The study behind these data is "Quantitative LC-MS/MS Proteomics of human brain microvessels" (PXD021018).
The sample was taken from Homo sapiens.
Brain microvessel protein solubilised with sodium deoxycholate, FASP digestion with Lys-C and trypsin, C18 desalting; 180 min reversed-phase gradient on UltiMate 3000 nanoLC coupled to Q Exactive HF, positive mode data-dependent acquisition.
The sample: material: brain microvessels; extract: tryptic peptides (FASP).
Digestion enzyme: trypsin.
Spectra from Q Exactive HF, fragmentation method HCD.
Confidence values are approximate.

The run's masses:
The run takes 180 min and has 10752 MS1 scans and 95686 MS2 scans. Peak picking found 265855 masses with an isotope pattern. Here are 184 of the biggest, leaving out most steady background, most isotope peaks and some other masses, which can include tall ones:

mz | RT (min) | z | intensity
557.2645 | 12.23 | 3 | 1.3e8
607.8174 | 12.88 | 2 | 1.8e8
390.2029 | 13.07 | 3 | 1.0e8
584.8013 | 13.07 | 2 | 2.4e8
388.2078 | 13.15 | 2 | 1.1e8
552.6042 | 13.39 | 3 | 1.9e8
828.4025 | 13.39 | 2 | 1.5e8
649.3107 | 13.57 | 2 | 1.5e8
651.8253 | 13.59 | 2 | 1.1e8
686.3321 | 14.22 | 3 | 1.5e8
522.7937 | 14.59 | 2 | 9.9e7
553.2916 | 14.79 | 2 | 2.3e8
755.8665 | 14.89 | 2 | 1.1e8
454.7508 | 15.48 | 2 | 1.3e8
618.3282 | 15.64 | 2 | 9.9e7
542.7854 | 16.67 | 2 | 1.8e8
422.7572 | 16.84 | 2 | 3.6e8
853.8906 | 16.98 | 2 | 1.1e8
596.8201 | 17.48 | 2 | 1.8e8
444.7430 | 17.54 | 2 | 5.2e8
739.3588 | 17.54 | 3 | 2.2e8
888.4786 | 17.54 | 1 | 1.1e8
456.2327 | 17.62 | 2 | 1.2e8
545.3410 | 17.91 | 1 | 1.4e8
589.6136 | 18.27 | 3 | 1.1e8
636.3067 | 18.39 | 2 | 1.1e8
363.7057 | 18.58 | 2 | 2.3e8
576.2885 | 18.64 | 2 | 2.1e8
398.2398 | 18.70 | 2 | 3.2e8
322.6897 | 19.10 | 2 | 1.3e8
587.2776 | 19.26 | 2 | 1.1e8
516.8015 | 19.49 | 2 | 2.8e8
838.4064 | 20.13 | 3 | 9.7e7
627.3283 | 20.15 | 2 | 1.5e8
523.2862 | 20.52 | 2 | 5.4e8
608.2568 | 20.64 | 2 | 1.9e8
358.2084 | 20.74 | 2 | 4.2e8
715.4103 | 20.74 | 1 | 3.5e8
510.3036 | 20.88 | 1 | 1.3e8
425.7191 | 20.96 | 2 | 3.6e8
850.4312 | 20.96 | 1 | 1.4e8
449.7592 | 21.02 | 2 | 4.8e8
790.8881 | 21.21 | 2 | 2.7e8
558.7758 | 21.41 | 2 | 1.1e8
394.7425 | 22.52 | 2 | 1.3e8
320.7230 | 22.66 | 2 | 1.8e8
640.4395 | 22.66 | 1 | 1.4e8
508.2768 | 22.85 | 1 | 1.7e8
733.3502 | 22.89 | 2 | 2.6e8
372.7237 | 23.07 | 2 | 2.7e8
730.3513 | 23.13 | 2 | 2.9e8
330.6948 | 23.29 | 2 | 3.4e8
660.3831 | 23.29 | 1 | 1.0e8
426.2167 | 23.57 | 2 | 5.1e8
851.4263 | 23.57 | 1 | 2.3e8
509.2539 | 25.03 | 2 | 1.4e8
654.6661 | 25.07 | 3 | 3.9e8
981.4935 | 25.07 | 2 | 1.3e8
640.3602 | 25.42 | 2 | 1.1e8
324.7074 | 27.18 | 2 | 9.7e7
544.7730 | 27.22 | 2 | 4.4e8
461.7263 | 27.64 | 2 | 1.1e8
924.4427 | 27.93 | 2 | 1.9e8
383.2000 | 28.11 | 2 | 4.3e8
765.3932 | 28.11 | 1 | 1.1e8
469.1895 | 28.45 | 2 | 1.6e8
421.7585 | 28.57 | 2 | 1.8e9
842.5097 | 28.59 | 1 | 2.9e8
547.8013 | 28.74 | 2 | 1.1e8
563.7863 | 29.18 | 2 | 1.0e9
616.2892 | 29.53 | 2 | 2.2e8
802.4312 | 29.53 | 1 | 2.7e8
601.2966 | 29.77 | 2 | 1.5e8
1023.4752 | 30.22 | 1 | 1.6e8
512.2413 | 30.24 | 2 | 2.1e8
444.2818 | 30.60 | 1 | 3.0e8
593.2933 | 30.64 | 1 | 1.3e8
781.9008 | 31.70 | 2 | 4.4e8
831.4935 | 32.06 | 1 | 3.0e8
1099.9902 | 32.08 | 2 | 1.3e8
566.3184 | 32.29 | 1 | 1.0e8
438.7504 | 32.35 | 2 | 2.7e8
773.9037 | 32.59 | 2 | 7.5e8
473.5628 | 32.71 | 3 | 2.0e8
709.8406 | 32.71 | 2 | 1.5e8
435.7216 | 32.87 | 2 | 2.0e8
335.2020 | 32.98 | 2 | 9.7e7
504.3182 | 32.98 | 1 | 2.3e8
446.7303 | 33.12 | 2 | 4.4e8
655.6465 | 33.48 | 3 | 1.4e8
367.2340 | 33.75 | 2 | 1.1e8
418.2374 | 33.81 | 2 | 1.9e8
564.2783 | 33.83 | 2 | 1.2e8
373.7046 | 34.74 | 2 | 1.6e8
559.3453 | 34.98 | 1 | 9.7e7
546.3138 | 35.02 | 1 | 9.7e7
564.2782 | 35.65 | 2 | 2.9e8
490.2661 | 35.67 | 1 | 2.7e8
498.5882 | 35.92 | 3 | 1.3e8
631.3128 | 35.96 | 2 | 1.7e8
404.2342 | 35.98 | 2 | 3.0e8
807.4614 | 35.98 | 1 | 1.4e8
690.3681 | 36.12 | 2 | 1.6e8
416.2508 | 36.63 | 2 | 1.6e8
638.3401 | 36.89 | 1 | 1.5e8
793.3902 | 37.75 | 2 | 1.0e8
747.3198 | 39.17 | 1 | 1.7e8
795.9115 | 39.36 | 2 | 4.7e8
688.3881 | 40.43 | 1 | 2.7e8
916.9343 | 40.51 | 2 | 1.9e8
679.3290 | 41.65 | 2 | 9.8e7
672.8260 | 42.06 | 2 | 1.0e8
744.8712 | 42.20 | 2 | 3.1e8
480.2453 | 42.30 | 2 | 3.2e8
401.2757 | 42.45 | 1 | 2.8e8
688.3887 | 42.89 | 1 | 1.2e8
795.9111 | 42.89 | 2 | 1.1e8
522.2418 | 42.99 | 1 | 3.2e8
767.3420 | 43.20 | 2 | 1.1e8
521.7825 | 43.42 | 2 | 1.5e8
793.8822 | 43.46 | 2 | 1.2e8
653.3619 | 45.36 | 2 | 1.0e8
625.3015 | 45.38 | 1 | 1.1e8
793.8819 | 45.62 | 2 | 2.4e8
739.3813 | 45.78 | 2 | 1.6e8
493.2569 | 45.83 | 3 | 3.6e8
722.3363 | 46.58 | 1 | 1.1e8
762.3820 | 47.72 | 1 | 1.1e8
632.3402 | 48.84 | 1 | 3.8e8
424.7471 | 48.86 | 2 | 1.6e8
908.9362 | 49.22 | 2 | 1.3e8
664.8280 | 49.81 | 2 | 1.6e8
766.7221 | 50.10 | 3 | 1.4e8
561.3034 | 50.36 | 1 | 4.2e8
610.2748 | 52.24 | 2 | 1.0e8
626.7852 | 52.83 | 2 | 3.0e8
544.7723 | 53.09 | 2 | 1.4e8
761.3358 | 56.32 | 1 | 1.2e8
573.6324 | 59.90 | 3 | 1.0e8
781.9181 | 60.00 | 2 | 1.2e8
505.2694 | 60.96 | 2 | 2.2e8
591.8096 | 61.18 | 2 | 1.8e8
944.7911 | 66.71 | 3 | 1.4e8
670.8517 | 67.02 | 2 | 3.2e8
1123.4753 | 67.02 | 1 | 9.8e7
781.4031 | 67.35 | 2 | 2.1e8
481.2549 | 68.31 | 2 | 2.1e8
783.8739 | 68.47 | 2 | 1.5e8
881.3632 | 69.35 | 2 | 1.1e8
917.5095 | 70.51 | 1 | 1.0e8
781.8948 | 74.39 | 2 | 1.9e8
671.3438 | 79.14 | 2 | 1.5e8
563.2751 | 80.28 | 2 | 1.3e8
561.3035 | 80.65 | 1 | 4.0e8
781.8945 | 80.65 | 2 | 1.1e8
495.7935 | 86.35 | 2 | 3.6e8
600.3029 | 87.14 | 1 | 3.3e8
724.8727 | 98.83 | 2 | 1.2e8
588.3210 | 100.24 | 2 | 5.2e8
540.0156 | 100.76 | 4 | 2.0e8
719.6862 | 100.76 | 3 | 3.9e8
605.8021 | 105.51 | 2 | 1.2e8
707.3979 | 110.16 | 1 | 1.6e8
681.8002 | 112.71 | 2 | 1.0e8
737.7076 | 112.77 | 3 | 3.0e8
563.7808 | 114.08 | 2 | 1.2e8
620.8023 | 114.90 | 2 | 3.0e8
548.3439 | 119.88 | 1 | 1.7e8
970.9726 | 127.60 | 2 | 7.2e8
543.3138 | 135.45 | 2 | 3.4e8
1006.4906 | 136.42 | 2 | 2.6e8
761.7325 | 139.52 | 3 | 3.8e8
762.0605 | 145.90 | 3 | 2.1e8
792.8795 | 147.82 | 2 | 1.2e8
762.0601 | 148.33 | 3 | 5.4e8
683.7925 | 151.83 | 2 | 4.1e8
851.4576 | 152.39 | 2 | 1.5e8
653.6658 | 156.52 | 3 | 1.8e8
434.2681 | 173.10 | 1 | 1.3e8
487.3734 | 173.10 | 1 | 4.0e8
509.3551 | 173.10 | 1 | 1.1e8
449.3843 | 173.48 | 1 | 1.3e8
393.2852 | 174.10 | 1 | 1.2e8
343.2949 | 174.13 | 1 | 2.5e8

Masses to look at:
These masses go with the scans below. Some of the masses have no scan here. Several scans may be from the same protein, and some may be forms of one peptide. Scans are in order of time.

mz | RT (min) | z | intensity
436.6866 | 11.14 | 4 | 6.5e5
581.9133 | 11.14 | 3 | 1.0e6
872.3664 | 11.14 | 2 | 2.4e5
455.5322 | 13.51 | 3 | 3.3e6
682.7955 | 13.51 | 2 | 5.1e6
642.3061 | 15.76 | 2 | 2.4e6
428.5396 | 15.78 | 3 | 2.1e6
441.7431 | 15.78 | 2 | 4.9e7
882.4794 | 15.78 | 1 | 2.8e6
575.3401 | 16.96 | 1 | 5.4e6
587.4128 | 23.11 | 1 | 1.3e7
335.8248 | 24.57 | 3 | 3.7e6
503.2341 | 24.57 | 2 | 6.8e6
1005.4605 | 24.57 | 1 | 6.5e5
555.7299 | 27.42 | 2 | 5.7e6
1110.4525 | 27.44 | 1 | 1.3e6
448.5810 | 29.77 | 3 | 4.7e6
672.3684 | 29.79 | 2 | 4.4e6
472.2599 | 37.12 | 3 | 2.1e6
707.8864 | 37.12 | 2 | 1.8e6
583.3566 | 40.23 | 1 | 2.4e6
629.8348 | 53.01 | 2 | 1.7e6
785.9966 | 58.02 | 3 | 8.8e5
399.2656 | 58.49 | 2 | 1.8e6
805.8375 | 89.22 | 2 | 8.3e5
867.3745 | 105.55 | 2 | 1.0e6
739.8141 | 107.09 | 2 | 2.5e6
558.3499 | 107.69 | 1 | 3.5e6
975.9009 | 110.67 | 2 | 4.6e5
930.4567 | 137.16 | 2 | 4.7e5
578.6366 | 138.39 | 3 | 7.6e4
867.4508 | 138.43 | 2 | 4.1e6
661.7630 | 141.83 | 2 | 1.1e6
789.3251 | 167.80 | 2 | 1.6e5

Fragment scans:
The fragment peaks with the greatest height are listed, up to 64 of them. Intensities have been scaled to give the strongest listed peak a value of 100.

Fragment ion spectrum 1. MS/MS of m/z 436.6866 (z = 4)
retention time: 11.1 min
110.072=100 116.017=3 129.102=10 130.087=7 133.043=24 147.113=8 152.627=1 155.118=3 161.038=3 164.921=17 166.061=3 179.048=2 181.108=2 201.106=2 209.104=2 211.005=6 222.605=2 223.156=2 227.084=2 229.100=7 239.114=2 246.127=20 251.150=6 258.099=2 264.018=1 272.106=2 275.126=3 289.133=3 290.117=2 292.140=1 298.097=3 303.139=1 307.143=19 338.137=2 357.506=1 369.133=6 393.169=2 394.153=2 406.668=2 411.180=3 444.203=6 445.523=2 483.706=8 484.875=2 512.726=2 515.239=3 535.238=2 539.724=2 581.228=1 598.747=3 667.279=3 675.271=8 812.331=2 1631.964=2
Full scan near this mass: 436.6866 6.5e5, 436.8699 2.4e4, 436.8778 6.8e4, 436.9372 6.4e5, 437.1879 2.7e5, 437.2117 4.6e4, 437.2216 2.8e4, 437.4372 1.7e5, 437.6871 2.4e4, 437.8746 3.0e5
What each peak is: 110.072 imm(H) | 129.102 y1-H2O | 130.087 y1-NH3 | 133.043 a1 | 147.113 y1 | 181.108 int AH-CO | 209.104 int AH | 222.605 y3 2+ | 223.156 int LH-CO | 239.114 int HT | 246.127 a2 | 251.150 int LH | 275.126 int HH | 289.133 y2-H2O | 290.117 y2-NH3 | 292.140 int GPH | 298.097 int HC[+57.0215] | 307.143 y2 | 338.137 y5 2+ | 369.133 int HC[+57.0215]A | 393.169 b3-H2O | 406.668 y6 2+ | 411.180 b3 | 444.203 y3 | 483.706 y8 2+ | 515.239 y4 | 535.238 b9 2+ | 598.747 y10 2+ | 667.279 y11 2+ | 675.271 y5 | 812.331 y6
Suggested sequence: C[+57.0215]LHHTEGPHC[+57.0215]AHC[+57.0215]K
Estimated confidence: 99%

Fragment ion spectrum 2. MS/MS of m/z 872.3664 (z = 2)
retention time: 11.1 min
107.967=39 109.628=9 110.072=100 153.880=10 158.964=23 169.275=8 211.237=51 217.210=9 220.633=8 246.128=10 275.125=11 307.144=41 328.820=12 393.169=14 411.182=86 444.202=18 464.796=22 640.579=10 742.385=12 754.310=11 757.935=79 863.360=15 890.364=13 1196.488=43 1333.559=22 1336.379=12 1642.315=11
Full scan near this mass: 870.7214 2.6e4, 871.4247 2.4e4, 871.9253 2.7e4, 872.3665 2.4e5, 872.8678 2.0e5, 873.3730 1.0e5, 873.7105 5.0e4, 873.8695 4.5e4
Same neutral mass as scan 1, in a different charge state and at about the same time. Shared peaks include scan 1's b3, y2 and y3.
What each peak is: 110.072 imm(H) | 246.128 a2 | 275.125 int HH | 307.144 y2 | 393.169 b3-H2O | 411.182 b3 | 444.202 y3 | 863.360 precursor-H2O 2+ | 1196.488 y10 | 1333.559 y11
Suggested sequence: C[+57.0215]LHHTEGPHC[+57.0215]AHC[+57.0215]K
Estimated confidence: 90%

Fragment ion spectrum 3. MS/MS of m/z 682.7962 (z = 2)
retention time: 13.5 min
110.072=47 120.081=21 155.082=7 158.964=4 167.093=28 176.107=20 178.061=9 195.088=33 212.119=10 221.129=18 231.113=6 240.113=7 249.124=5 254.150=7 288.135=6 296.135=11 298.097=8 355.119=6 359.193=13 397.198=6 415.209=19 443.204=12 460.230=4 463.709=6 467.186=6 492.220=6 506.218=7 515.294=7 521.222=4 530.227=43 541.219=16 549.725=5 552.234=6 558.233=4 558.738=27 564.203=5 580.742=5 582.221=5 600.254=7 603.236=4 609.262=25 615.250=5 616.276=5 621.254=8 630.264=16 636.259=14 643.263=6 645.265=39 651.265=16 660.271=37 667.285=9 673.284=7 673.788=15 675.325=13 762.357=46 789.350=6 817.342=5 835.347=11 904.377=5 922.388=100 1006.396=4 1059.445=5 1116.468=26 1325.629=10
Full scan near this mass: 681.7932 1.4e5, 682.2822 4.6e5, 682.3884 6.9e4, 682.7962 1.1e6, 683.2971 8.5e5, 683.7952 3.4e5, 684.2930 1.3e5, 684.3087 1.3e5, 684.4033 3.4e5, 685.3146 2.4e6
What each peak is: 110.072 imm(H) | 120.081 imm(F) | 155.082 int PG | 167.093 int GH-CO | 195.088 int GH | 221.129 a2 | 231.113 b2-H2O | 249.124 b2 | 254.150 int PGV | 288.135 b3-H2O | 296.135 int TGH | 298.097 int HC[+57.0215] | 355.119 int GHC[+57.0215] | 359.193 y4 | 415.209 a4 | 443.204 b4 | 515.294 y5 | 521.222 y9-H2O 2+ | 530.227 y9 2+ | 552.234 b9 2+ | 558.738 y10 2+ | 564.203 int C[+57.0215]SC[+57.0215]R | 580.742 b10 2+ | 600.254 y11-H2O 2+ | 603.236 b5 | 609.262 y11 2+ | 673.788 precursor-H2O 2+ | 675.325 y6 | 762.357 y7 | 904.377 y8-H2O | 922.388 y8 | 1006.396 b8 | 1059.445 y9 | 1116.468 y10
Suggested sequence: FTGHC[+57.0215]SC[+57.0215]RPGVS
Estimated confidence: 99%

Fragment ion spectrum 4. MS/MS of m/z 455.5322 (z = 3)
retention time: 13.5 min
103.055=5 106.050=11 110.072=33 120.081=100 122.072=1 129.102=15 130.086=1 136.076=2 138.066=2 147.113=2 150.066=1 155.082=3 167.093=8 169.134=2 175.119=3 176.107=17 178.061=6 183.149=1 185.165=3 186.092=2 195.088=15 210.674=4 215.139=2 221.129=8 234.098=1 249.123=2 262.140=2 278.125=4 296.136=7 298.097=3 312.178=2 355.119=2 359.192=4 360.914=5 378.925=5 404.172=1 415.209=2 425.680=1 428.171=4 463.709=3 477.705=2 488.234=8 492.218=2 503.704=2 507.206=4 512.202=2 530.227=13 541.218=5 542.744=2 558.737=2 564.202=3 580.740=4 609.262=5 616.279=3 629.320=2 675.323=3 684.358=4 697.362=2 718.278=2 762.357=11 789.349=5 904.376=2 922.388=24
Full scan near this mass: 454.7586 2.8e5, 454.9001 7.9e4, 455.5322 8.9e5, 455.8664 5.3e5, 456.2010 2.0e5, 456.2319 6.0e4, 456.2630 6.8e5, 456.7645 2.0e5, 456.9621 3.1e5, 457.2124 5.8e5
Same neutral mass as scan 3, in a different charge state and at about the same time. The peaks in common include scan 3's b10 2+, y4, y6, y7, y8, y9 2+, y10 2+ and y11 2+.
What each peak is: 106.050 y1 | 110.072 imm(H) | 120.081 imm(F) | 155.082 int PG | 167.093 int GH-CO | 195.088 int GH | 221.129 a2 | 249.123 b2 | 262.140 y3 | 278.125 int TGH-H2O | 296.136 int TGH | 298.097 int HC[+57.0215] | 355.119 int GHC[+57.0215] | 359.192 y4 | 404.172 int SC[+57.0215]R | 503.704 b8 2+ | 530.227 y9 2+ | 558.737 y10 2+ | 564.202 int C[+57.0215]SC[+57.0215]R | 580.740 b10 2+ | 609.262 y11 2+ | 675.323 y6 | 762.357 y7 | 904.376 y8-H2O | 922.388 y8
Suggested sequence: FTGHC[+57.0215]SC[+57.0215]RPGVS
Estimated confidence: 99%

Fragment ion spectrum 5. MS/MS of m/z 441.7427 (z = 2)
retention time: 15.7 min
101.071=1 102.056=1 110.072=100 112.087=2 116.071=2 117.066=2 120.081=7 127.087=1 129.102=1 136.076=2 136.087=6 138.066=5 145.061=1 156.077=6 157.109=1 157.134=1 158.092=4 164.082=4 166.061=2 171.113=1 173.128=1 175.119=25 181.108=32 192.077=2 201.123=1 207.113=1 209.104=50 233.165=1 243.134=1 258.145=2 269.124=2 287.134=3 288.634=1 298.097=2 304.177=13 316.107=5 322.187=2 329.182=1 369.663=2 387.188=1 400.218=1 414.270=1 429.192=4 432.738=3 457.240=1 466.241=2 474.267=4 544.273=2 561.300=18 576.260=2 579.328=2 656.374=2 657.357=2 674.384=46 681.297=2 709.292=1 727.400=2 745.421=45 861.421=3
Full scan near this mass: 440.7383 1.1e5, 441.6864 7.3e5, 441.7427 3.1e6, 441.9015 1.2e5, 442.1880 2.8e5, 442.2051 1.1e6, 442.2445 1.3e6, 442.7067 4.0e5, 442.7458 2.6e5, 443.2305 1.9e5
What each peak is: 102.056 imm(E) | 110.072 imm(H) | 112.087 imm(R-NH3) | 117.066 int SG-CO | 145.061 int SG | 157.109 y1-H2O | 158.092 y1-NH3 | 171.113 int GL | 173.128 int LS-CO | 175.119 y1 | 181.108 a2 | 201.123 int LS | 209.104 b2 | 243.134 int LE | 258.145 int LSG | 287.134 y2-NH3 | 304.177 b3-H2O | 322.187 b3 | 329.182 y6-NH3 2+ | 387.188 int SGLE | 400.218 y3-NH3 | 432.738 precursor-H2O 2+ | 457.240 y4-NH3 | 466.241 b5 | 474.267 y4 | 544.273 y5-NH3 | 561.300 y5 | 579.328 b6 | 656.374 y6-H2O | 657.357 y6-NH3 | 674.384 y6 | 745.421 y7
Suggested sequence: HALSGLER
Estimated confidence: 99%

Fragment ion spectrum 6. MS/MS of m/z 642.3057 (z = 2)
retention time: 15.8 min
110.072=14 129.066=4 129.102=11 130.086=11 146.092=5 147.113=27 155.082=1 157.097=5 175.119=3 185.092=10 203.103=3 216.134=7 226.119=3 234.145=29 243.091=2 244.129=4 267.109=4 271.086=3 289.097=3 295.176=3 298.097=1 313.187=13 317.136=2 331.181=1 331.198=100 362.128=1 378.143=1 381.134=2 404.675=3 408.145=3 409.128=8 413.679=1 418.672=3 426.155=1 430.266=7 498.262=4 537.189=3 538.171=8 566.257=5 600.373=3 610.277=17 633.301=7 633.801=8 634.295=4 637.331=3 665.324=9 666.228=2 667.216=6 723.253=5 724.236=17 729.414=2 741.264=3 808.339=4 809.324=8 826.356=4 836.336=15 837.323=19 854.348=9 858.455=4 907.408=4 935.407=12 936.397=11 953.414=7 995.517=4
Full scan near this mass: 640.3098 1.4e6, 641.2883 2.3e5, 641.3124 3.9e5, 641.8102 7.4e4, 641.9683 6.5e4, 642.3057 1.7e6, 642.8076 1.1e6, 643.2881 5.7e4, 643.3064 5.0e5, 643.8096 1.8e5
What each peak is: 110.072 imm(H) | 129.102 y1-H2O | 130.086 y1-NH3 | 147.113 y1 | 157.097 int PS-CO | 185.092 int PS | 216.134 y2-H2O | 234.145 y2 | 267.109 int HE | 271.086 b2-H2O | 289.097 b2 | 298.097 int C[+57.0215]H | 313.187 y3-H2O | 331.198 y3 | 362.128 b6-H2O 2+ | 408.145 b3-H2O | 409.128 b3-NH3 | 418.672 b7-H2O 2+ | 426.155 b3 | 430.266 y4 | 498.262 y9 2+ | 537.189 b4-H2O | 538.171 b4-NH3 | 600.373 y6 | 633.301 precursor-H2O 2+ | 633.801 precursor-H2O 2+ iso1 | 666.228 b5-H2O | 667.216 b5-NH3 | 723.253 b6-H2O | 724.236 b6-NH3 | 729.414 y7 | 741.264 b6 | 826.356 a7 | 836.336 b7-H2O | 837.323 b7-NH3 | 854.348 b7 | 858.455 y8 | 935.407 b8-H2O | 936.397 b8-NH3 | 953.414 b8 | 995.517 y9
Suggested sequence: QC[+57.0215]HEEGLVPSK
Estimated confidence: 99%

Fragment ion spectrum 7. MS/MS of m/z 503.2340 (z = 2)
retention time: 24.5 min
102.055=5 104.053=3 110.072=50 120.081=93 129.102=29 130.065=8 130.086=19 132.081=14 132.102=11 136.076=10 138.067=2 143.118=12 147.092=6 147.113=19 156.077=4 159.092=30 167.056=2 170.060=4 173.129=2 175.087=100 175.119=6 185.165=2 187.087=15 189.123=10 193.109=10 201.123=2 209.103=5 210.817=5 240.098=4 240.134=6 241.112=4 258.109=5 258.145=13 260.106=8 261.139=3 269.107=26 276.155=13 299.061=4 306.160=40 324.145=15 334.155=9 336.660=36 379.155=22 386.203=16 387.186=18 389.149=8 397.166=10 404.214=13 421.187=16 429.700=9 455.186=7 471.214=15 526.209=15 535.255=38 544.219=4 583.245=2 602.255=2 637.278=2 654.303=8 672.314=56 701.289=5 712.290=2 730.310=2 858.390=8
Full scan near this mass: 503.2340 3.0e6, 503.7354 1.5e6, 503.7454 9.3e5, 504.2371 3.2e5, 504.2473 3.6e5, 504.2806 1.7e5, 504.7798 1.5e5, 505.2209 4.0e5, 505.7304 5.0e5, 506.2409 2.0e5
What each peak is: 102.055 imm(E) | 104.053 imm(M) | 110.072 imm(H) | 120.081 imm(F) | 129.102 y1-H2O | 130.086 y1-NH3 | 147.113 y1 | 159.092 imm(W) | 240.098 int QE-H2O | 241.112 int HM-CO | 258.109 int QE | 258.145 y2-H2O | 260.106 int MQ | 269.107 int HM | 276.155 y2 | 306.160 a2 | 324.145 int WH | 334.155 b2 | 336.660 y5 2+ | 386.203 y3-H2O | 387.186 y3-NH3 | 389.149 int MQE | 397.166 int HMQ | 404.214 y3 | 421.187 y6-NH3 2+ | 429.700 y6 2+ | 455.186 int WHM | 471.214 b3 | 526.209 int HMQE | 535.255 y4 | 583.245 int WHMQ | 602.255 b4 | 654.303 y5-H2O | 672.314 y5 | 730.310 b5 | 858.390 y6
Suggested sequence: FWHMQEK
Estimated confidence: 99%

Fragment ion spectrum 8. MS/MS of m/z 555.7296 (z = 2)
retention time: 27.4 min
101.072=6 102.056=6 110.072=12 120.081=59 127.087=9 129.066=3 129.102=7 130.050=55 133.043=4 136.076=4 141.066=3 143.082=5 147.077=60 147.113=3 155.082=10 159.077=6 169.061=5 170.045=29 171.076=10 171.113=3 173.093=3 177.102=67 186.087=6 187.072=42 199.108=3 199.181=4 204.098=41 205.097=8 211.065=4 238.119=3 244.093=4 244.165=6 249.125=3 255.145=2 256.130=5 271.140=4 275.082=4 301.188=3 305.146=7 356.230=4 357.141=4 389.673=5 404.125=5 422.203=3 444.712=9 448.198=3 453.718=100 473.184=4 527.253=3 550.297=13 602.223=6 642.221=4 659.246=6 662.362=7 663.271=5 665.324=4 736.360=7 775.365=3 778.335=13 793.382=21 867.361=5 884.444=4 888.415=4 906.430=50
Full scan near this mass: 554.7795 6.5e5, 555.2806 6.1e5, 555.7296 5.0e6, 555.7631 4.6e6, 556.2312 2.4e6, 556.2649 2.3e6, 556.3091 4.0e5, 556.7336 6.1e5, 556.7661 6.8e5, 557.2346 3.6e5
What each peak is: 101.072 imm(Q) | 102.056 imm(E) | 120.081 imm(F) | 127.087 a2 | 129.066 y1-H2O | 130.050 y1-NH3 | 133.043 imm(C(cam)) | 147.077 y1 | 155.082 b2 | 186.087 y2-H2O | 187.072 y2-NH3 | 204.098 y2 | 238.119 b3-H2O | 256.130 b3 | 305.146 y3 | 404.125 int C[+57.0215]NE | 473.184 int PTC[+57.0215]N | 602.223 int PTC[+57.0215]NE | 642.221 b6-NH3 | 659.246 b6
Suggested sequence: GPTC[+57.0215]NEFTGQ
Estimated confidence: 99%

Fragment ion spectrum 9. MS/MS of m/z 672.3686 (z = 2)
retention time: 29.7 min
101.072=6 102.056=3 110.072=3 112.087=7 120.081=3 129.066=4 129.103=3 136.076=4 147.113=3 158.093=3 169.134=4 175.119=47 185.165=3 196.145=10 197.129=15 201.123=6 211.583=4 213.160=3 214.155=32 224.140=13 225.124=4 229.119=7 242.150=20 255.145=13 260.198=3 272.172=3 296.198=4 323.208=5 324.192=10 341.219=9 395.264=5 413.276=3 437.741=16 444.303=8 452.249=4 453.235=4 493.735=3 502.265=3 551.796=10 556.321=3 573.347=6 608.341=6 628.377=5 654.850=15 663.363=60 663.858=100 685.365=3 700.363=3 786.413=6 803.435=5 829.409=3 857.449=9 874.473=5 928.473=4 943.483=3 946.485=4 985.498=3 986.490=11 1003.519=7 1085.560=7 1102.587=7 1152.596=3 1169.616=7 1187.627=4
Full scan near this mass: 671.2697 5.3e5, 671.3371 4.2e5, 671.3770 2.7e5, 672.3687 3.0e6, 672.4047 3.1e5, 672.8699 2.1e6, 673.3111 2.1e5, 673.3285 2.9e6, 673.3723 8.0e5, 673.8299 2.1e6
What each peak is: 101.072 a1 | 102.056 imm(E) | 112.087 imm(R-NH3) | 158.093 y1-NH3 | 175.119 y1 | 185.165 int LV-CO | 201.123 int VE-CO | 213.160 int LV | 214.155 a2 | 224.140 b2-H2O | 225.124 b2-NH3 | 229.119 int VE | 242.150 b2 | 323.208 b3-H2O | 324.192 b3-NH3 | 341.219 b3 | 437.741 y7 2+ | 444.303 y3 | 452.249 b4-H2O | 453.235 b4-NH3 | 502.265 y8 2+ | 551.796 y9 2+ | 556.321 y4-NH3 | 573.347 y4 | 608.341 y10 2+ | 663.363 precursor-H2O 2+ | 663.858 precursor-NH3 2+ | 685.365 y5-NH3 | 786.413 y6-NH3 | 803.435 y6 | 857.449 y7-NH3 | 874.473 y7 | 985.498 y8-H2O | 986.490 y8-NH3 | 1003.519 y8 | 1085.560 y9-NH3 | 1102.587 y9 | 1152.596 b10-NH3 | 1169.616 b10
Suggested sequence: QLVEATEELRR
Estimated confidence: 99%

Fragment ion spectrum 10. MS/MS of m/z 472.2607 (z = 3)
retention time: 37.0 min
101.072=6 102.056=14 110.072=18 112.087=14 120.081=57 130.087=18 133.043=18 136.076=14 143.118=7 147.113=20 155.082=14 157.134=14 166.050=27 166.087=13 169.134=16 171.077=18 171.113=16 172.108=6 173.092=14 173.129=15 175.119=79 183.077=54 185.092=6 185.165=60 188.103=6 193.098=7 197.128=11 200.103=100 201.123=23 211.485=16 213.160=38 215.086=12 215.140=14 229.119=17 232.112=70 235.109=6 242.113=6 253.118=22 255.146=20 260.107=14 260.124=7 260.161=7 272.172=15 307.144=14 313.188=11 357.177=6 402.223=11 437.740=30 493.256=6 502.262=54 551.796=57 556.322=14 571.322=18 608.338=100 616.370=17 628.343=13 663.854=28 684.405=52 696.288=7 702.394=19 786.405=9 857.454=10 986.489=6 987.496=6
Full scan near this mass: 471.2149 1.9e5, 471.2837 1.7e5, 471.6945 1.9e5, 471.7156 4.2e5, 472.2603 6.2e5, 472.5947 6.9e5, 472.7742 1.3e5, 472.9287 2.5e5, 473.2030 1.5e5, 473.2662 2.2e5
Relative to scan 9, the neutral mass is about 71.04 Da heavier. Shared peaks include scan 9's y1, y7 2+, y8 2+, y9 2+ and y10 2+. Moved by the same mass: that scan's b2 to 313.188 (b3 here).
What each peak is: 101.072 imm(Q) | 102.056 imm(E) | 112.087 imm(R-NH3) | 155.082 int AT-H2O | 172.108 a2 | 173.092 int AT | 175.119 y1 | 183.077 b2-NH3 | 185.165 int LV-CO | 200.103 b2 | 201.123 int VE-CO | 213.160 int LV | 229.119 int VE | 313.188 b3 | 402.223 y6 2+ | 437.740 y7 2+ | 493.256 y8-H2O 2+ | 502.262 y8 2+ | 551.796 y9 2+ | 556.322 y4-NH3 | 608.338 y10 2+ | 663.854 y11-NH3 2+ | 702.394 y5 | 786.405 y6-NH3 | 857.454 y7-NH3 | 986.489 y8-NH3 | 987.496 y8-NH3 iso1
Suggested sequence: AQLVEATEELRR
Estimated confidence: 99%

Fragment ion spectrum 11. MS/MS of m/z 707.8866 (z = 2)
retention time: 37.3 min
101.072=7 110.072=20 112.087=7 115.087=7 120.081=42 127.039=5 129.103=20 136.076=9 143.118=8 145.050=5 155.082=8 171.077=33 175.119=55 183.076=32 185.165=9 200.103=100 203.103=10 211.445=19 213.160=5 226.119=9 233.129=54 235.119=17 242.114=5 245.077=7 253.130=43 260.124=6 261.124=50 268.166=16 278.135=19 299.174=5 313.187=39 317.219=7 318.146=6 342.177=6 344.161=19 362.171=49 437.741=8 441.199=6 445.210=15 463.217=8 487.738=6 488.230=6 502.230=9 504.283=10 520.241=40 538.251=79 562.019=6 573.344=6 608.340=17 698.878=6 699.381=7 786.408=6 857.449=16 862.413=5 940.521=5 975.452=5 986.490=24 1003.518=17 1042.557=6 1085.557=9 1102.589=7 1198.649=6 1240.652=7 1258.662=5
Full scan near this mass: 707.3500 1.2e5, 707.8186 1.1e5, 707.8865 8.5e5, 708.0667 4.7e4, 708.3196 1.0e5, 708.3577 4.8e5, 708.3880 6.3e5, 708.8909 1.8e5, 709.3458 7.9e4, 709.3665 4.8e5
Same neutral mass as scan 10, at another charge and at about the same time. The peaks in common include scan 10's b2, b3, y1, y7 2+ and y10 2+.
What each peak is: 101.072 imm(Q) | 112.087 imm(R-NH3) | 175.119 y1 | 183.076 b2-NH3 | 200.103 b2 | 313.187 b3 | 437.741 y7 2+ | 573.344 y4 | 608.340 y10 2+ | 698.878 precursor-H2O 2+ | 699.381 precursor-H2O 2+ iso1 | 786.408 y6-NH3 | 857.449 y7-NH3 | 986.490 y8-NH3 | 1003.518 y8 | 1085.557 y9-NH3 | 1102.589 y9 | 1198.649 y10-NH3 | 1240.652 b11
Suggested sequence: AQLVEATEELRR
Estimated confidence: 99%

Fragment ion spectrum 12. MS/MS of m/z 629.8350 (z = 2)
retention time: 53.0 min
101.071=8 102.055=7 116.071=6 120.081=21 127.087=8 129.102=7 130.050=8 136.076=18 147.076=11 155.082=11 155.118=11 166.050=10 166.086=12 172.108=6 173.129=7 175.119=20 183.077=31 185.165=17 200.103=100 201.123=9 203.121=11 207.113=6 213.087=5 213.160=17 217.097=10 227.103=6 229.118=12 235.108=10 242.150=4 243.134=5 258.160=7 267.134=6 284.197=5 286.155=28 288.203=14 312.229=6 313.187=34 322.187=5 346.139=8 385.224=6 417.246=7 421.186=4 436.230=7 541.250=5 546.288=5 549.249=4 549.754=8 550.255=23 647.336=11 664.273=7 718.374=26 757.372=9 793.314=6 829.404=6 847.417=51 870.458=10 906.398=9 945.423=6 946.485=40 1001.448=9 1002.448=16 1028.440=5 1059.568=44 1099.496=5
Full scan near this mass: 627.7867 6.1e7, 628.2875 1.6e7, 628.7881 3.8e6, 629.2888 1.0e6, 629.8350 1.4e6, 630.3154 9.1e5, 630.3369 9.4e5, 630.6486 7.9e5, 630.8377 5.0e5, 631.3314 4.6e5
Relative to scan 11, the neutral mass is about 156.10 Da lighter. Recurring here: scan 11's b2, b3 and y1. Shifted by that mass: scan 11's y4 to 417.246 (y3 here), y8 to 847.417 (y7 here), y9 to 946.485 (y8 here).
What each peak is: 101.071 imm(Q) | 102.055 imm(E) | 172.108 a2 | 175.119 y1 | 183.077 b2-NH3 | 185.165 int LV-CO | 200.103 b2 | 201.123 int VE-CO | 213.160 int LV | 229.118 int VE | 242.150 int QL | 243.134 int EL | 288.203 y2 | 313.187 b3 | 417.246 y3 | 546.288 y4 | 647.336 y5 | 718.374 y6 | 829.404 y7-H2O | 847.417 y7 | 946.485 y8 | 1059.568 y9
Suggested sequence: AQLVEATEELR
Estimated confidence: 99%

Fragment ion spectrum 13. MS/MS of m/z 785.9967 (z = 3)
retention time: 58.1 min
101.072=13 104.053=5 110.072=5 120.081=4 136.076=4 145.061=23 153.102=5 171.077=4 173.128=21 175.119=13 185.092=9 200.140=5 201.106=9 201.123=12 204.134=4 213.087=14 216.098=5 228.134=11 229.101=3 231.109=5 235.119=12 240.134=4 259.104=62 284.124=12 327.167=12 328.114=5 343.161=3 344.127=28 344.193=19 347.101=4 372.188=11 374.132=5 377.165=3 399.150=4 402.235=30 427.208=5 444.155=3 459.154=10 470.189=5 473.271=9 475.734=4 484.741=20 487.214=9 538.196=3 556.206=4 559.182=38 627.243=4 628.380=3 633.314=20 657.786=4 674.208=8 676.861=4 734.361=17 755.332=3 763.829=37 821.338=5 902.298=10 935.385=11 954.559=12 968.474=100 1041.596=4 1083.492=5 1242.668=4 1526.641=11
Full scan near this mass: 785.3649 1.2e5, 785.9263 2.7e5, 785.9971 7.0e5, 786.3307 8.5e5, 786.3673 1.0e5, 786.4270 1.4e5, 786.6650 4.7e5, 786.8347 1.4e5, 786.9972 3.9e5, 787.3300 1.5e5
What each peak is: 101.072 imm(Q) | 104.053 imm(M) | 110.072 imm(H) | 145.061 b2 | 175.119 y1 | 185.092 int DP-CO | 200.140 int NI-CO | 201.106 int PM-CO | 213.087 int DP | 228.134 int NI | 229.101 int PM | 231.109 a3 | 235.119 int PH | 259.104 b3 | 284.124 int PDA | 328.114 int DPD | 343.161 int NID | 344.127 int DPM | 344.193 a4 | 347.101 int DAC[+57.0215] | 372.188 b4 | 399.150 int DPDA | 427.208 y7-H2O 2+ | 444.155 int PDAC[+57.0215] | 459.154 int DPMD | 470.189 b5-NH3 | 475.734 y8-H2O 2+ | 484.741 y8 2+ | 487.214 b5 | 556.206 int PMDPD | 559.182 int PDAC[+57.0215]D | 627.243 int PMDPDA | 633.314 y5 | 657.786 y11 2+ | 734.361 y6 | 763.829 y13 2+ | 821.338 y14 2+ | 935.385 y16 2+ | 968.474 y8 | 1083.492 y9 | 1526.641 y13
Suggested sequence: SGNIDPMDPDAC[+57.0215]DPHTGQC[+57.0215]LR
Estimated confidence: 99%

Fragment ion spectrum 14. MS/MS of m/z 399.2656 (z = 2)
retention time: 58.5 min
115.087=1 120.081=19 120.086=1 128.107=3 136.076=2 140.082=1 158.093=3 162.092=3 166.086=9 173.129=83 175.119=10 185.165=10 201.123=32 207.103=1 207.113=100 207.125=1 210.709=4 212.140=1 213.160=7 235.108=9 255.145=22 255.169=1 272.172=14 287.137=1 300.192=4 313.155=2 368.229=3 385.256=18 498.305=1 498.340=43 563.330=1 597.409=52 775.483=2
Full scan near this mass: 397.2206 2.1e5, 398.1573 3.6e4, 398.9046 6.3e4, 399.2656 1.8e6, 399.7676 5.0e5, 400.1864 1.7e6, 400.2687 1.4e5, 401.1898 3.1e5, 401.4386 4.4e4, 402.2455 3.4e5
What each peak is: 158.093 y1-NH3 | 173.129 a2 | 175.119 y1 | 185.165 int LV-CO | 201.123 b2 | 213.160 int LV | 255.145 y2-NH3 | 272.172 y2 | 300.192 b3 | 368.229 y3-NH3 | 385.256 y3 | 498.340 y4 | 597.409 y5
Suggested sequence: SLVLLPR
Estimated confidence: 99%

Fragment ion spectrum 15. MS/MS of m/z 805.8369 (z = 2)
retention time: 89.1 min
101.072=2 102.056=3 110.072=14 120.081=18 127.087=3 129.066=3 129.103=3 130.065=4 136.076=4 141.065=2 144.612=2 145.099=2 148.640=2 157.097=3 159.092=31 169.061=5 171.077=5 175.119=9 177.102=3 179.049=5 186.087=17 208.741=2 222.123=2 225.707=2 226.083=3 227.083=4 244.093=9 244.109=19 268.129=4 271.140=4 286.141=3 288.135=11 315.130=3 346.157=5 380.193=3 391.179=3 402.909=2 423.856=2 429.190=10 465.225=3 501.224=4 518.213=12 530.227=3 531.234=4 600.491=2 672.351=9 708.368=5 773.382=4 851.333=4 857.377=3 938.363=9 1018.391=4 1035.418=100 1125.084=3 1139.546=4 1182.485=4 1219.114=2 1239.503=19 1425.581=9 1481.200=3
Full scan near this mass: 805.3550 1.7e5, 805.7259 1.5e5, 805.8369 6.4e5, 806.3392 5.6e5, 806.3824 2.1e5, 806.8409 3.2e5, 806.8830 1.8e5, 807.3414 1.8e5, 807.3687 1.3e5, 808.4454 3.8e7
What each peak is: 101.072 imm(Q) | 120.081 imm(F) | 159.092 imm(W) | 169.061 b2-NH3 | 179.049 y1 | 186.087 b2 | 244.109 int WG | 391.179 int WGF | 429.190 b4 | 501.224 int PSC[+57.0215]R | 518.213 y8 2+ | 530.227 b9-NH3 2+ | 851.333 y6 | 938.363 y7 | 1018.391 y8-NH3 | 1035.418 y8 | 1182.485 y9 | 1239.503 y10 | 1425.581 y11
Suggested sequence: GQWGFPSC[+57.0215]RPC[+57.0215]VC[+57.0215]
Estimated confidence: 99%

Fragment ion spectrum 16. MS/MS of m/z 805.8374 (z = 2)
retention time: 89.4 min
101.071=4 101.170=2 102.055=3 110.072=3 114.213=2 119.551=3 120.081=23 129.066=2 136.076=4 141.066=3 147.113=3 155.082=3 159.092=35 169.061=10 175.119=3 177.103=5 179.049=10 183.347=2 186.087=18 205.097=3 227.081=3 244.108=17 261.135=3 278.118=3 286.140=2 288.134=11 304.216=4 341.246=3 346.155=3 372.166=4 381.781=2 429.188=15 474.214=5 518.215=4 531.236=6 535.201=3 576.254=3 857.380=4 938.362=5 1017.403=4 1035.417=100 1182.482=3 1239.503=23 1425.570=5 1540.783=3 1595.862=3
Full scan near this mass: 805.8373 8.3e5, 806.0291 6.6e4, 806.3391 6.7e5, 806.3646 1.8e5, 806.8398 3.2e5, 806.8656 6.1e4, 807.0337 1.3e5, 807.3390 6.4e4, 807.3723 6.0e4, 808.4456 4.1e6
The same precursor as scan 15 and at about the same time. The peaks in common include scan 15's b4, y1, y7, y8, y8 2+, y9, y10 and y11.
What each peak is: 101.071 imm(Q) | 120.081 imm(F) | 159.092 imm(W) | 169.061 b2-NH3 | 177.103 int GF-CO | 179.049 y1 | 186.087 b2 | 205.097 int GF | 244.108 int WG | 278.118 y2 | 372.166 b3 | 429.188 b4 | 518.215 y8 2+ | 535.201 y4 | 576.254 b5 | 938.362 y7 | 1017.403 y8-H2O | 1035.417 y8 | 1182.482 y9 | 1239.503 y10 | 1425.570 y11
Suggested sequence: GQWGFPSC[+57.0215]RPC[+57.0215]VC[+57.0215]
Estimated confidence: 99%

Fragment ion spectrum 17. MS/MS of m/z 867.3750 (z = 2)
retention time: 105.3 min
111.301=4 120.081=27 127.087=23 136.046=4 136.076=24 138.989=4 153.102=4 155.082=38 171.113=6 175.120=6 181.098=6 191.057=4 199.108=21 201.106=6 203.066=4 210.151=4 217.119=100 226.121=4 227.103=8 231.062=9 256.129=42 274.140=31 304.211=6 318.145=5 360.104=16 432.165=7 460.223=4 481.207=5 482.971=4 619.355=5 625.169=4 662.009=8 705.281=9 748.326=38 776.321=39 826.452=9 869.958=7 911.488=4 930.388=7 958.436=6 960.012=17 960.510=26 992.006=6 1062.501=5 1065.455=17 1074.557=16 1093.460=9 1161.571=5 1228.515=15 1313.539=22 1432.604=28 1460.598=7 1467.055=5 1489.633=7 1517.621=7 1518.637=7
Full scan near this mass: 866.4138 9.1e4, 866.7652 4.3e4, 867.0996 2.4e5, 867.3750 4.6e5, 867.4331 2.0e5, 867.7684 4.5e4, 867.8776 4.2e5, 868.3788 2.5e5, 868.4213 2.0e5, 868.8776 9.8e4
What each peak is: 120.081 imm(F) | 127.087 int PG-CO | 136.076 imm(Y) | 155.082 int PG | 199.108 y2-H2O | 217.119 y2 | 226.121 int APG | 256.129 y3-H2O | 274.140 y3 | 318.145 int PGY | 432.165 b3 | 460.223 y5-H2O | 481.207 int PGYY | 705.281 b5 | 748.326 a6 | 776.321 b6 | 930.388 b8 | 958.436 y9 | 1065.455 a9 | 1093.460 b9 | 1313.539 b11 | 1460.598 b12 | 1489.633 a13 | 1517.621 b13 | 1518.637 b13 iso1
Suggested sequence: RC[+57.0215]DLC[+57.0215]APGYYGFGPT
Estimated confidence: 99%

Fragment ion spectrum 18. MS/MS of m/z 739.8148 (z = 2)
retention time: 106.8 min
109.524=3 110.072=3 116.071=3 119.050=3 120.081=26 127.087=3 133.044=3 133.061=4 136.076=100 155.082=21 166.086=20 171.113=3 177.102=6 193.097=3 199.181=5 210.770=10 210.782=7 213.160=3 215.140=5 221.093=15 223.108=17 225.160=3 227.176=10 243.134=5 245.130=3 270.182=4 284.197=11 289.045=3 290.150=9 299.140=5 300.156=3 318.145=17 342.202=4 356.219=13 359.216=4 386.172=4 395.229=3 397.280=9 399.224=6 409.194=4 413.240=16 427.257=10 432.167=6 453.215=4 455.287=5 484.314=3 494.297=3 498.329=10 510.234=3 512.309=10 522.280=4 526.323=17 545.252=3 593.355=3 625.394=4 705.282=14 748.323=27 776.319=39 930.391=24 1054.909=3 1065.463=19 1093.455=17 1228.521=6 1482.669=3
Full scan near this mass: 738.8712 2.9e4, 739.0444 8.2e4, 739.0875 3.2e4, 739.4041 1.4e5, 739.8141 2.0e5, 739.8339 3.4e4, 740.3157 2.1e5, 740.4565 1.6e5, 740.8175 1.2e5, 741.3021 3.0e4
Against scan 17, this peptide measures about 255.12 Da lighter. Shared peaks include that scan's b3, b5, b6, b8 and b9.
What each peak is: 120.081 imm(F) | 127.087 int PG-CO | 133.044 imm(C(cam)) | 136.076 imm(Y) | 155.082 int PG | 166.086 y1 | 193.097 int GY-CO | 221.093 int GY | 223.108 y2 | 318.145 int PGY | 386.172 y3 | 432.167 b3 | 545.252 b4 | 705.282 b5 | 748.323 a6 | 776.319 b6 | 930.391 b8 | 1065.463 a9 | 1093.455 b9
Suggested sequence: RC[+57.0215]DLC[+57.0215]APGYYGF
Estimated confidence: 99%

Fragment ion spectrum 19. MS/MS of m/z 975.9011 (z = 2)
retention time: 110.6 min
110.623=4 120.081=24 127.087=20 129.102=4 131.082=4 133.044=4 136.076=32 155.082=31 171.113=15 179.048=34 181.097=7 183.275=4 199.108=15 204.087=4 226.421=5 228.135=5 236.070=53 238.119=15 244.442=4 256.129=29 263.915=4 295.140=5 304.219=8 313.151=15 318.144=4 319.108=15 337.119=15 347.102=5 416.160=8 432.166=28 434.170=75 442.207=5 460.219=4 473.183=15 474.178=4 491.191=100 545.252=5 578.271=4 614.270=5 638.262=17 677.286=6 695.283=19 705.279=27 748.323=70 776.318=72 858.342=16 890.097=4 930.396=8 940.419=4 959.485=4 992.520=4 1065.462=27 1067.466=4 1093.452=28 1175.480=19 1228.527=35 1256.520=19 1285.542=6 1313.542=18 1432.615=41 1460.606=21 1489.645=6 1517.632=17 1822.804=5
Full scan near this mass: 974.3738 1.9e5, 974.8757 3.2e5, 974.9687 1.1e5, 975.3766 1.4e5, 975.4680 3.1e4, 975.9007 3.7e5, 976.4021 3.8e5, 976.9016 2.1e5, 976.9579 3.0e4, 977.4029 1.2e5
Against scan 17, the neutral mass is about 217.05 Da heavier. Shared peaks include scan 17's b3, b5, b6, b8, b9, b11, b12 and b13. Moved by the same mass: that scan's y2 to 434.170 (y4 here), y3 to 491.191 (y5 here), y9 to 1175.480 (y11 here).
What each peak is: 120.081 imm(F) | 127.087 int PG-CO | 133.044 imm(C(cam)) | 136.076 imm(Y) | 155.082 int PG | 171.113 int PT-CO | 179.048 y1 | 181.097 int PT-H2O | 199.108 int PT | 236.070 y2 | 238.119 int GPT-H2O | 256.129 int GPT | 313.151 int GPTG | 318.144 int PGY | 319.108 y3-H2O | 337.119 y3 | 416.160 y4-H2O | 432.166 b3 | 434.170 y4 | 473.183 y5-H2O | 491.191 y5 | 545.252 b4 | 638.262 y6 | 677.286 a5 | 695.283 y7 | 705.279 b5 | 748.323 a6 | 776.318 b6 | 858.342 y8 | 930.396 b8 | 1065.462 a9 | 1093.452 b9 | 1175.480 y11 | 1228.527 a10 | 1256.520 b10 | 1285.542 a11 | 1313.542 b11 | 1432.615 a12 | 1460.606 b12 | 1489.645 a13 | 1517.632 b13
Suggested sequence: RC[+57.0215]DLC[+57.0215]APGYYGFGPTGC[+57.0215]
Estimated confidence: 99%

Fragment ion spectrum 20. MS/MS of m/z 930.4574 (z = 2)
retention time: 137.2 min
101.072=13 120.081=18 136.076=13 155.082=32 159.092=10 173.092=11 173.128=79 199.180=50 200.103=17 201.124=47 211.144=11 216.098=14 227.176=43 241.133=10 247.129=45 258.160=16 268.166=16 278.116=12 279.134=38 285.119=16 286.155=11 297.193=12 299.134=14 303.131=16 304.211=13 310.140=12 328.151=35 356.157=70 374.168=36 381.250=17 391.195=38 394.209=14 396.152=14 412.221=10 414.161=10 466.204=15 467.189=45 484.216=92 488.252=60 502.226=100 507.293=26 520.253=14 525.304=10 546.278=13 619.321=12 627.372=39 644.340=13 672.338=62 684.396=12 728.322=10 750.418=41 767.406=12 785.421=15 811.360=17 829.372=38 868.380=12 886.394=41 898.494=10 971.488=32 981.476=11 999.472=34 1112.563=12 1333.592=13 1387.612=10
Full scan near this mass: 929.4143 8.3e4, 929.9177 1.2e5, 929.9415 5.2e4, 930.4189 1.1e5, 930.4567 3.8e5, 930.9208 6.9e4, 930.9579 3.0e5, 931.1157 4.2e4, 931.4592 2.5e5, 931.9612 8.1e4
What each peak is: 101.072 imm(Q) | 136.076 imm(Y) | 216.098 b3 | 247.129 y2 | 268.166 int PGL | 285.119 b4-H2O | 299.134 int SGPG | 303.131 b4 | 310.140 int PET-H2O | 328.151 int PET | 356.157 b5-H2O | 374.168 b5 | 381.250 int PGLL | 484.216 b6-H2O | 502.226 b6 | 627.372 y6 | 684.396 y7 | 728.322 b8 | 811.360 b9-H2O | 829.372 b9 | 1387.612 b15
Suggested sequence: TGGSAQPETPYSGPGLLID
Estimated confidence: 99%

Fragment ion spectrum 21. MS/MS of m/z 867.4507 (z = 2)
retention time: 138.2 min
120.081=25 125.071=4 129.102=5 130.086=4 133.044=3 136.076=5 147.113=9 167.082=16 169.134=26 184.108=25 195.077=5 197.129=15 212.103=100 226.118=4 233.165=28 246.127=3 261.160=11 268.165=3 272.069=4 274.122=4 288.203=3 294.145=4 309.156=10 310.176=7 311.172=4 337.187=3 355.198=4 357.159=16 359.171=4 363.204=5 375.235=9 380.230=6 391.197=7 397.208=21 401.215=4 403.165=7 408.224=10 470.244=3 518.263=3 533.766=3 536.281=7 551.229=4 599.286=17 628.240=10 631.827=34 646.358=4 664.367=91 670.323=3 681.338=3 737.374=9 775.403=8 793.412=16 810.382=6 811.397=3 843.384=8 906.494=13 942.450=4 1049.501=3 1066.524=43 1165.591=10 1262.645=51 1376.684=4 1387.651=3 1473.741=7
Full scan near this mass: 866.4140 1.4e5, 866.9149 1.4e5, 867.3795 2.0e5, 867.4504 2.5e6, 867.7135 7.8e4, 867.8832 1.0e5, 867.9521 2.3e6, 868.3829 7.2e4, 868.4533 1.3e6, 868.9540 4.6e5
What each peak is: 120.081 imm(F) | 129.102 y1-H2O | 130.086 y1-NH3 | 133.044 imm(C(cam)) | 136.076 imm(Y) | 147.113 y1 | 169.134 int PV-CO | 184.108 int PN-CO | 197.129 int PV | 212.103 int PN | 233.165 a2 | 246.127 int C[+57.0215]L-CO | 261.160 b2 | 268.165 int PGI | 274.122 int C[+57.0215]L | 309.156 int PNP | 310.176 y2 | 311.172 int NPV | 355.198 int PGIS | 357.159 int PVC[+57.0215] | 359.171 int FPN | 397.208 y3 | 403.165 int C[+57.0215]LE | 408.224 int PNPV | 470.244 int PVC[+57.0215]L | 518.263 int PGISY | 533.766 y9 2+ | 599.286 int PVC[+57.0215]LE | 631.827 y11 2+ | 646.358 y6-H2O | 664.367 y6 | 681.338 int PNPVC[+57.0215]L | 737.374 y13 2+ | 775.403 y7-H2O | 793.412 y7 | 906.494 y8 | 1049.501 y9-NH3 | 1066.524 y9 | 1165.591 y10 | 1262.645 y11 | 1376.684 y12 | 1473.741 y13
Suggested sequence: IFPNPVC[+57.0215]LEPGISYK
Estimated confidence: 99%

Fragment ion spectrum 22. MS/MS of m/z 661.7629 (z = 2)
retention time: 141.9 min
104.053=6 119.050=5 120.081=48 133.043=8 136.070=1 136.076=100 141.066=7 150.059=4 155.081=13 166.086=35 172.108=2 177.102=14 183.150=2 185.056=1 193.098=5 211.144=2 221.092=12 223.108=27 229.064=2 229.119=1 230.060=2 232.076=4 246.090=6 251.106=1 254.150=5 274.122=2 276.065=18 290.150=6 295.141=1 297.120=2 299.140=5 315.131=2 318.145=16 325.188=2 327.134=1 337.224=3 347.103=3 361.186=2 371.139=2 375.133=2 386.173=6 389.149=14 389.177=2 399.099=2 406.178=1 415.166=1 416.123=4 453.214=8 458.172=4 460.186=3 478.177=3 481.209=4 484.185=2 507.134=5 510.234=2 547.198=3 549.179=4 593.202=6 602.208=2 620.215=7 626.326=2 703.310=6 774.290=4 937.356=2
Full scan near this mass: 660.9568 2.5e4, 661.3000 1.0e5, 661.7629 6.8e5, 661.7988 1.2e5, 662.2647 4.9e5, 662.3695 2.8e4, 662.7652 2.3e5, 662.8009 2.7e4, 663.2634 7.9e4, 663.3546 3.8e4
Against scan 18, this peptide measures about 156.10 Da lighter. Shared peaks include that scan's y1, y2 and y3. Moved by the same mass: that scan's b3 to 276.065 (b2 here), b4 to 389.149 (b3 here), b5 to 549.179 (b4 here), b6 to 620.215 (b5 here), b8 to 774.290 (b7 here).
What each peak is: 120.081 imm(F) | 133.043 a1 | 136.076 imm(Y) | 155.081 int PG | 166.086 y1 | 193.098 int GY-CO | 221.092 int GY | 223.108 y2 | 229.119 int DL | 232.076 int C[+57.0215]A | 274.122 int LC[+57.0215] | 276.065 b2 | 299.140 int YY-CO | 318.145 int PGY | 327.134 int YY | 371.139 b3-H2O | 386.173 y3 | 389.149 b3 | 460.186 int DLC[+57.0215]A | 481.209 int PGYY | 549.179 b4 | 602.208 b5-H2O | 620.215 b5 | 703.310 y6 | 774.290 b7 | 937.356 b8
Suggested sequence: C[+57.0215]DLC[+57.0215]APGYYGF
Estimated confidence: 99%

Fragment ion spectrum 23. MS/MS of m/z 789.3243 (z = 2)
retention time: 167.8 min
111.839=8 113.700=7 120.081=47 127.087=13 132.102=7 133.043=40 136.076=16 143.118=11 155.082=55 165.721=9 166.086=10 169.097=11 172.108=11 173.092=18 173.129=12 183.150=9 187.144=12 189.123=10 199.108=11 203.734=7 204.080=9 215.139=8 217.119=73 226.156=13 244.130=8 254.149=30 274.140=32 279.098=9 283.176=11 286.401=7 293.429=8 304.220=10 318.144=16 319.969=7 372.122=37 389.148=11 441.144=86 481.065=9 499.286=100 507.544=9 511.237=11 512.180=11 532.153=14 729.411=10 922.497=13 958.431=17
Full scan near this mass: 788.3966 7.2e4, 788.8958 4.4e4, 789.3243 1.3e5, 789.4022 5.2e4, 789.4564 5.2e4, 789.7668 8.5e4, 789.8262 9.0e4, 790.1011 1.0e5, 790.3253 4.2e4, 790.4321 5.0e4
Relative to scan 17, the neutral mass is about 156.10 Da lighter. Recurring here: scan 17's y2, y3 and y9.
What each peak is: 120.081 imm(F) | 133.043 a1 | 136.076 imm(Y) | 199.108 y2-H2O | 217.119 y2 | 274.140 y3 | 318.144 int PGY | 389.148 b3 | 958.431 y9
Suggested sequence: C[+57.0215]DLC[+57.0215]APGYYGFGPT
Estimated confidence: 80%

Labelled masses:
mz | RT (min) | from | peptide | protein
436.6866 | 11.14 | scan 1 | C[+57.0215]LHHTEGPHC[+57.0215]AHC[+57.0215]K | LAMB2
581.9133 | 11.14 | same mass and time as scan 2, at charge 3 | C[+57.0215]LHHTEGPHC[+57.0215]AHC[+57.0215]K | LAMB2
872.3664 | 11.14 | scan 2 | C[+57.0215]LHHTEGPHC[+57.0215]AHC[+57.0215]K | LAMB2
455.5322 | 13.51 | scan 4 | FTGHC[+57.0215]SC[+57.0215]RPGVS | LAMB2
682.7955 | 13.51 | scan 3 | FTGHC[+57.0215]SC[+57.0215]RPGVS | LAMB2
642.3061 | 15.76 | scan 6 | QC[+57.0215]HEEGLVPSK | LAMB2
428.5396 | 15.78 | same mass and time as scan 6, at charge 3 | QC[+57.0215]HEEGLVPSK | LAMB2
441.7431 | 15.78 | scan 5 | HALSGLER | LAMB2
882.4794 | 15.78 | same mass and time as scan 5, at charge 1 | HALSGLER | LAMB2
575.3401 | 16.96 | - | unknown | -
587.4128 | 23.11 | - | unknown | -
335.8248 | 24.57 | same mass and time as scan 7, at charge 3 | FWHMQEK | LAMB2
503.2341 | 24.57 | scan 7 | FWHMQEK | LAMB2
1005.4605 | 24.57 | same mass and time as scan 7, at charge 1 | FWHMQEK | LAMB2
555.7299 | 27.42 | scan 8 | GPTC[+57.0215]NEFTGQ | LAMB2
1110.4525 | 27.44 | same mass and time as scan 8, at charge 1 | GPTC[+57.0215]NEFTGQ | LAMB2
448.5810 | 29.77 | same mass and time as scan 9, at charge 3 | QLVEATEELRR | LAMB2
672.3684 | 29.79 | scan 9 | QLVEATEELRR | LAMB2
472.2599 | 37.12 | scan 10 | AQLVEATEELRR | LAMB2
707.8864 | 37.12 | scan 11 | AQLVEATEELRR | LAMB2
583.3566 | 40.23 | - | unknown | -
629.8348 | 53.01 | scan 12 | AQLVEATEELR | LAMB2
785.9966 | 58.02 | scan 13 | SGNIDPMDPDAC[+57.0215]DPHTGQC[+57.0215]LR | LAMB2
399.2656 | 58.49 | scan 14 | SLVLLPR | LAMB2
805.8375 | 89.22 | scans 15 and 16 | GQWGFPSC[+57.0215]RPC[+57.0215]VC[+57.0215] | LAMB2
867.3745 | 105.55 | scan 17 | RC[+57.0215]DLC[+57.0215]APGYYGFGPT | LAMB2
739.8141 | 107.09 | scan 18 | RC[+57.0215]DLC[+57.0215]APGYYGF | LAMB2
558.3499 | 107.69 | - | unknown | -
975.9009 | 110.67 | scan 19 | RC[+57.0215]DLC[+57.0215]APGYYGFGPTGC[+57.0215] | LAMB2
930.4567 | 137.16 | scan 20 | TGGSAQPETPYSGPGLLID | LAMB2
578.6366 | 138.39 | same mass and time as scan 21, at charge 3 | IFPNPVC[+57.0215]LEPGISYK | LAMB2
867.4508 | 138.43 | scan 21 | IFPNPVC[+57.0215]LEPGISYK | LAMB2
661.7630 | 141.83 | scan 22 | C[+57.0215]DLC[+57.0215]APGYYGF | LAMB2
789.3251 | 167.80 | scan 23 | C[+57.0215]DLC[+57.0215]APGYYGFGPT (uncertain) | LAMB2, if the peptide is right

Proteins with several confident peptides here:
- Scans 1, 2, 3, 4, 5, 6, 7, 8, 9, 10, 11, 12, 13, 14, 15, 16, 17, 18, 19, 20, 21 and 22: 18 peptides of Laminin subunit beta-2 (LAMB2, P55268). These scans cover residues 676-690, 698-723, 748-758, 812-828, 867-879, 989-1023, 1104-1113, 1158-1169, 1231-1237, 1256-1267 and 1295-1302 of its 1798 residues. Scan 23 may belong here too.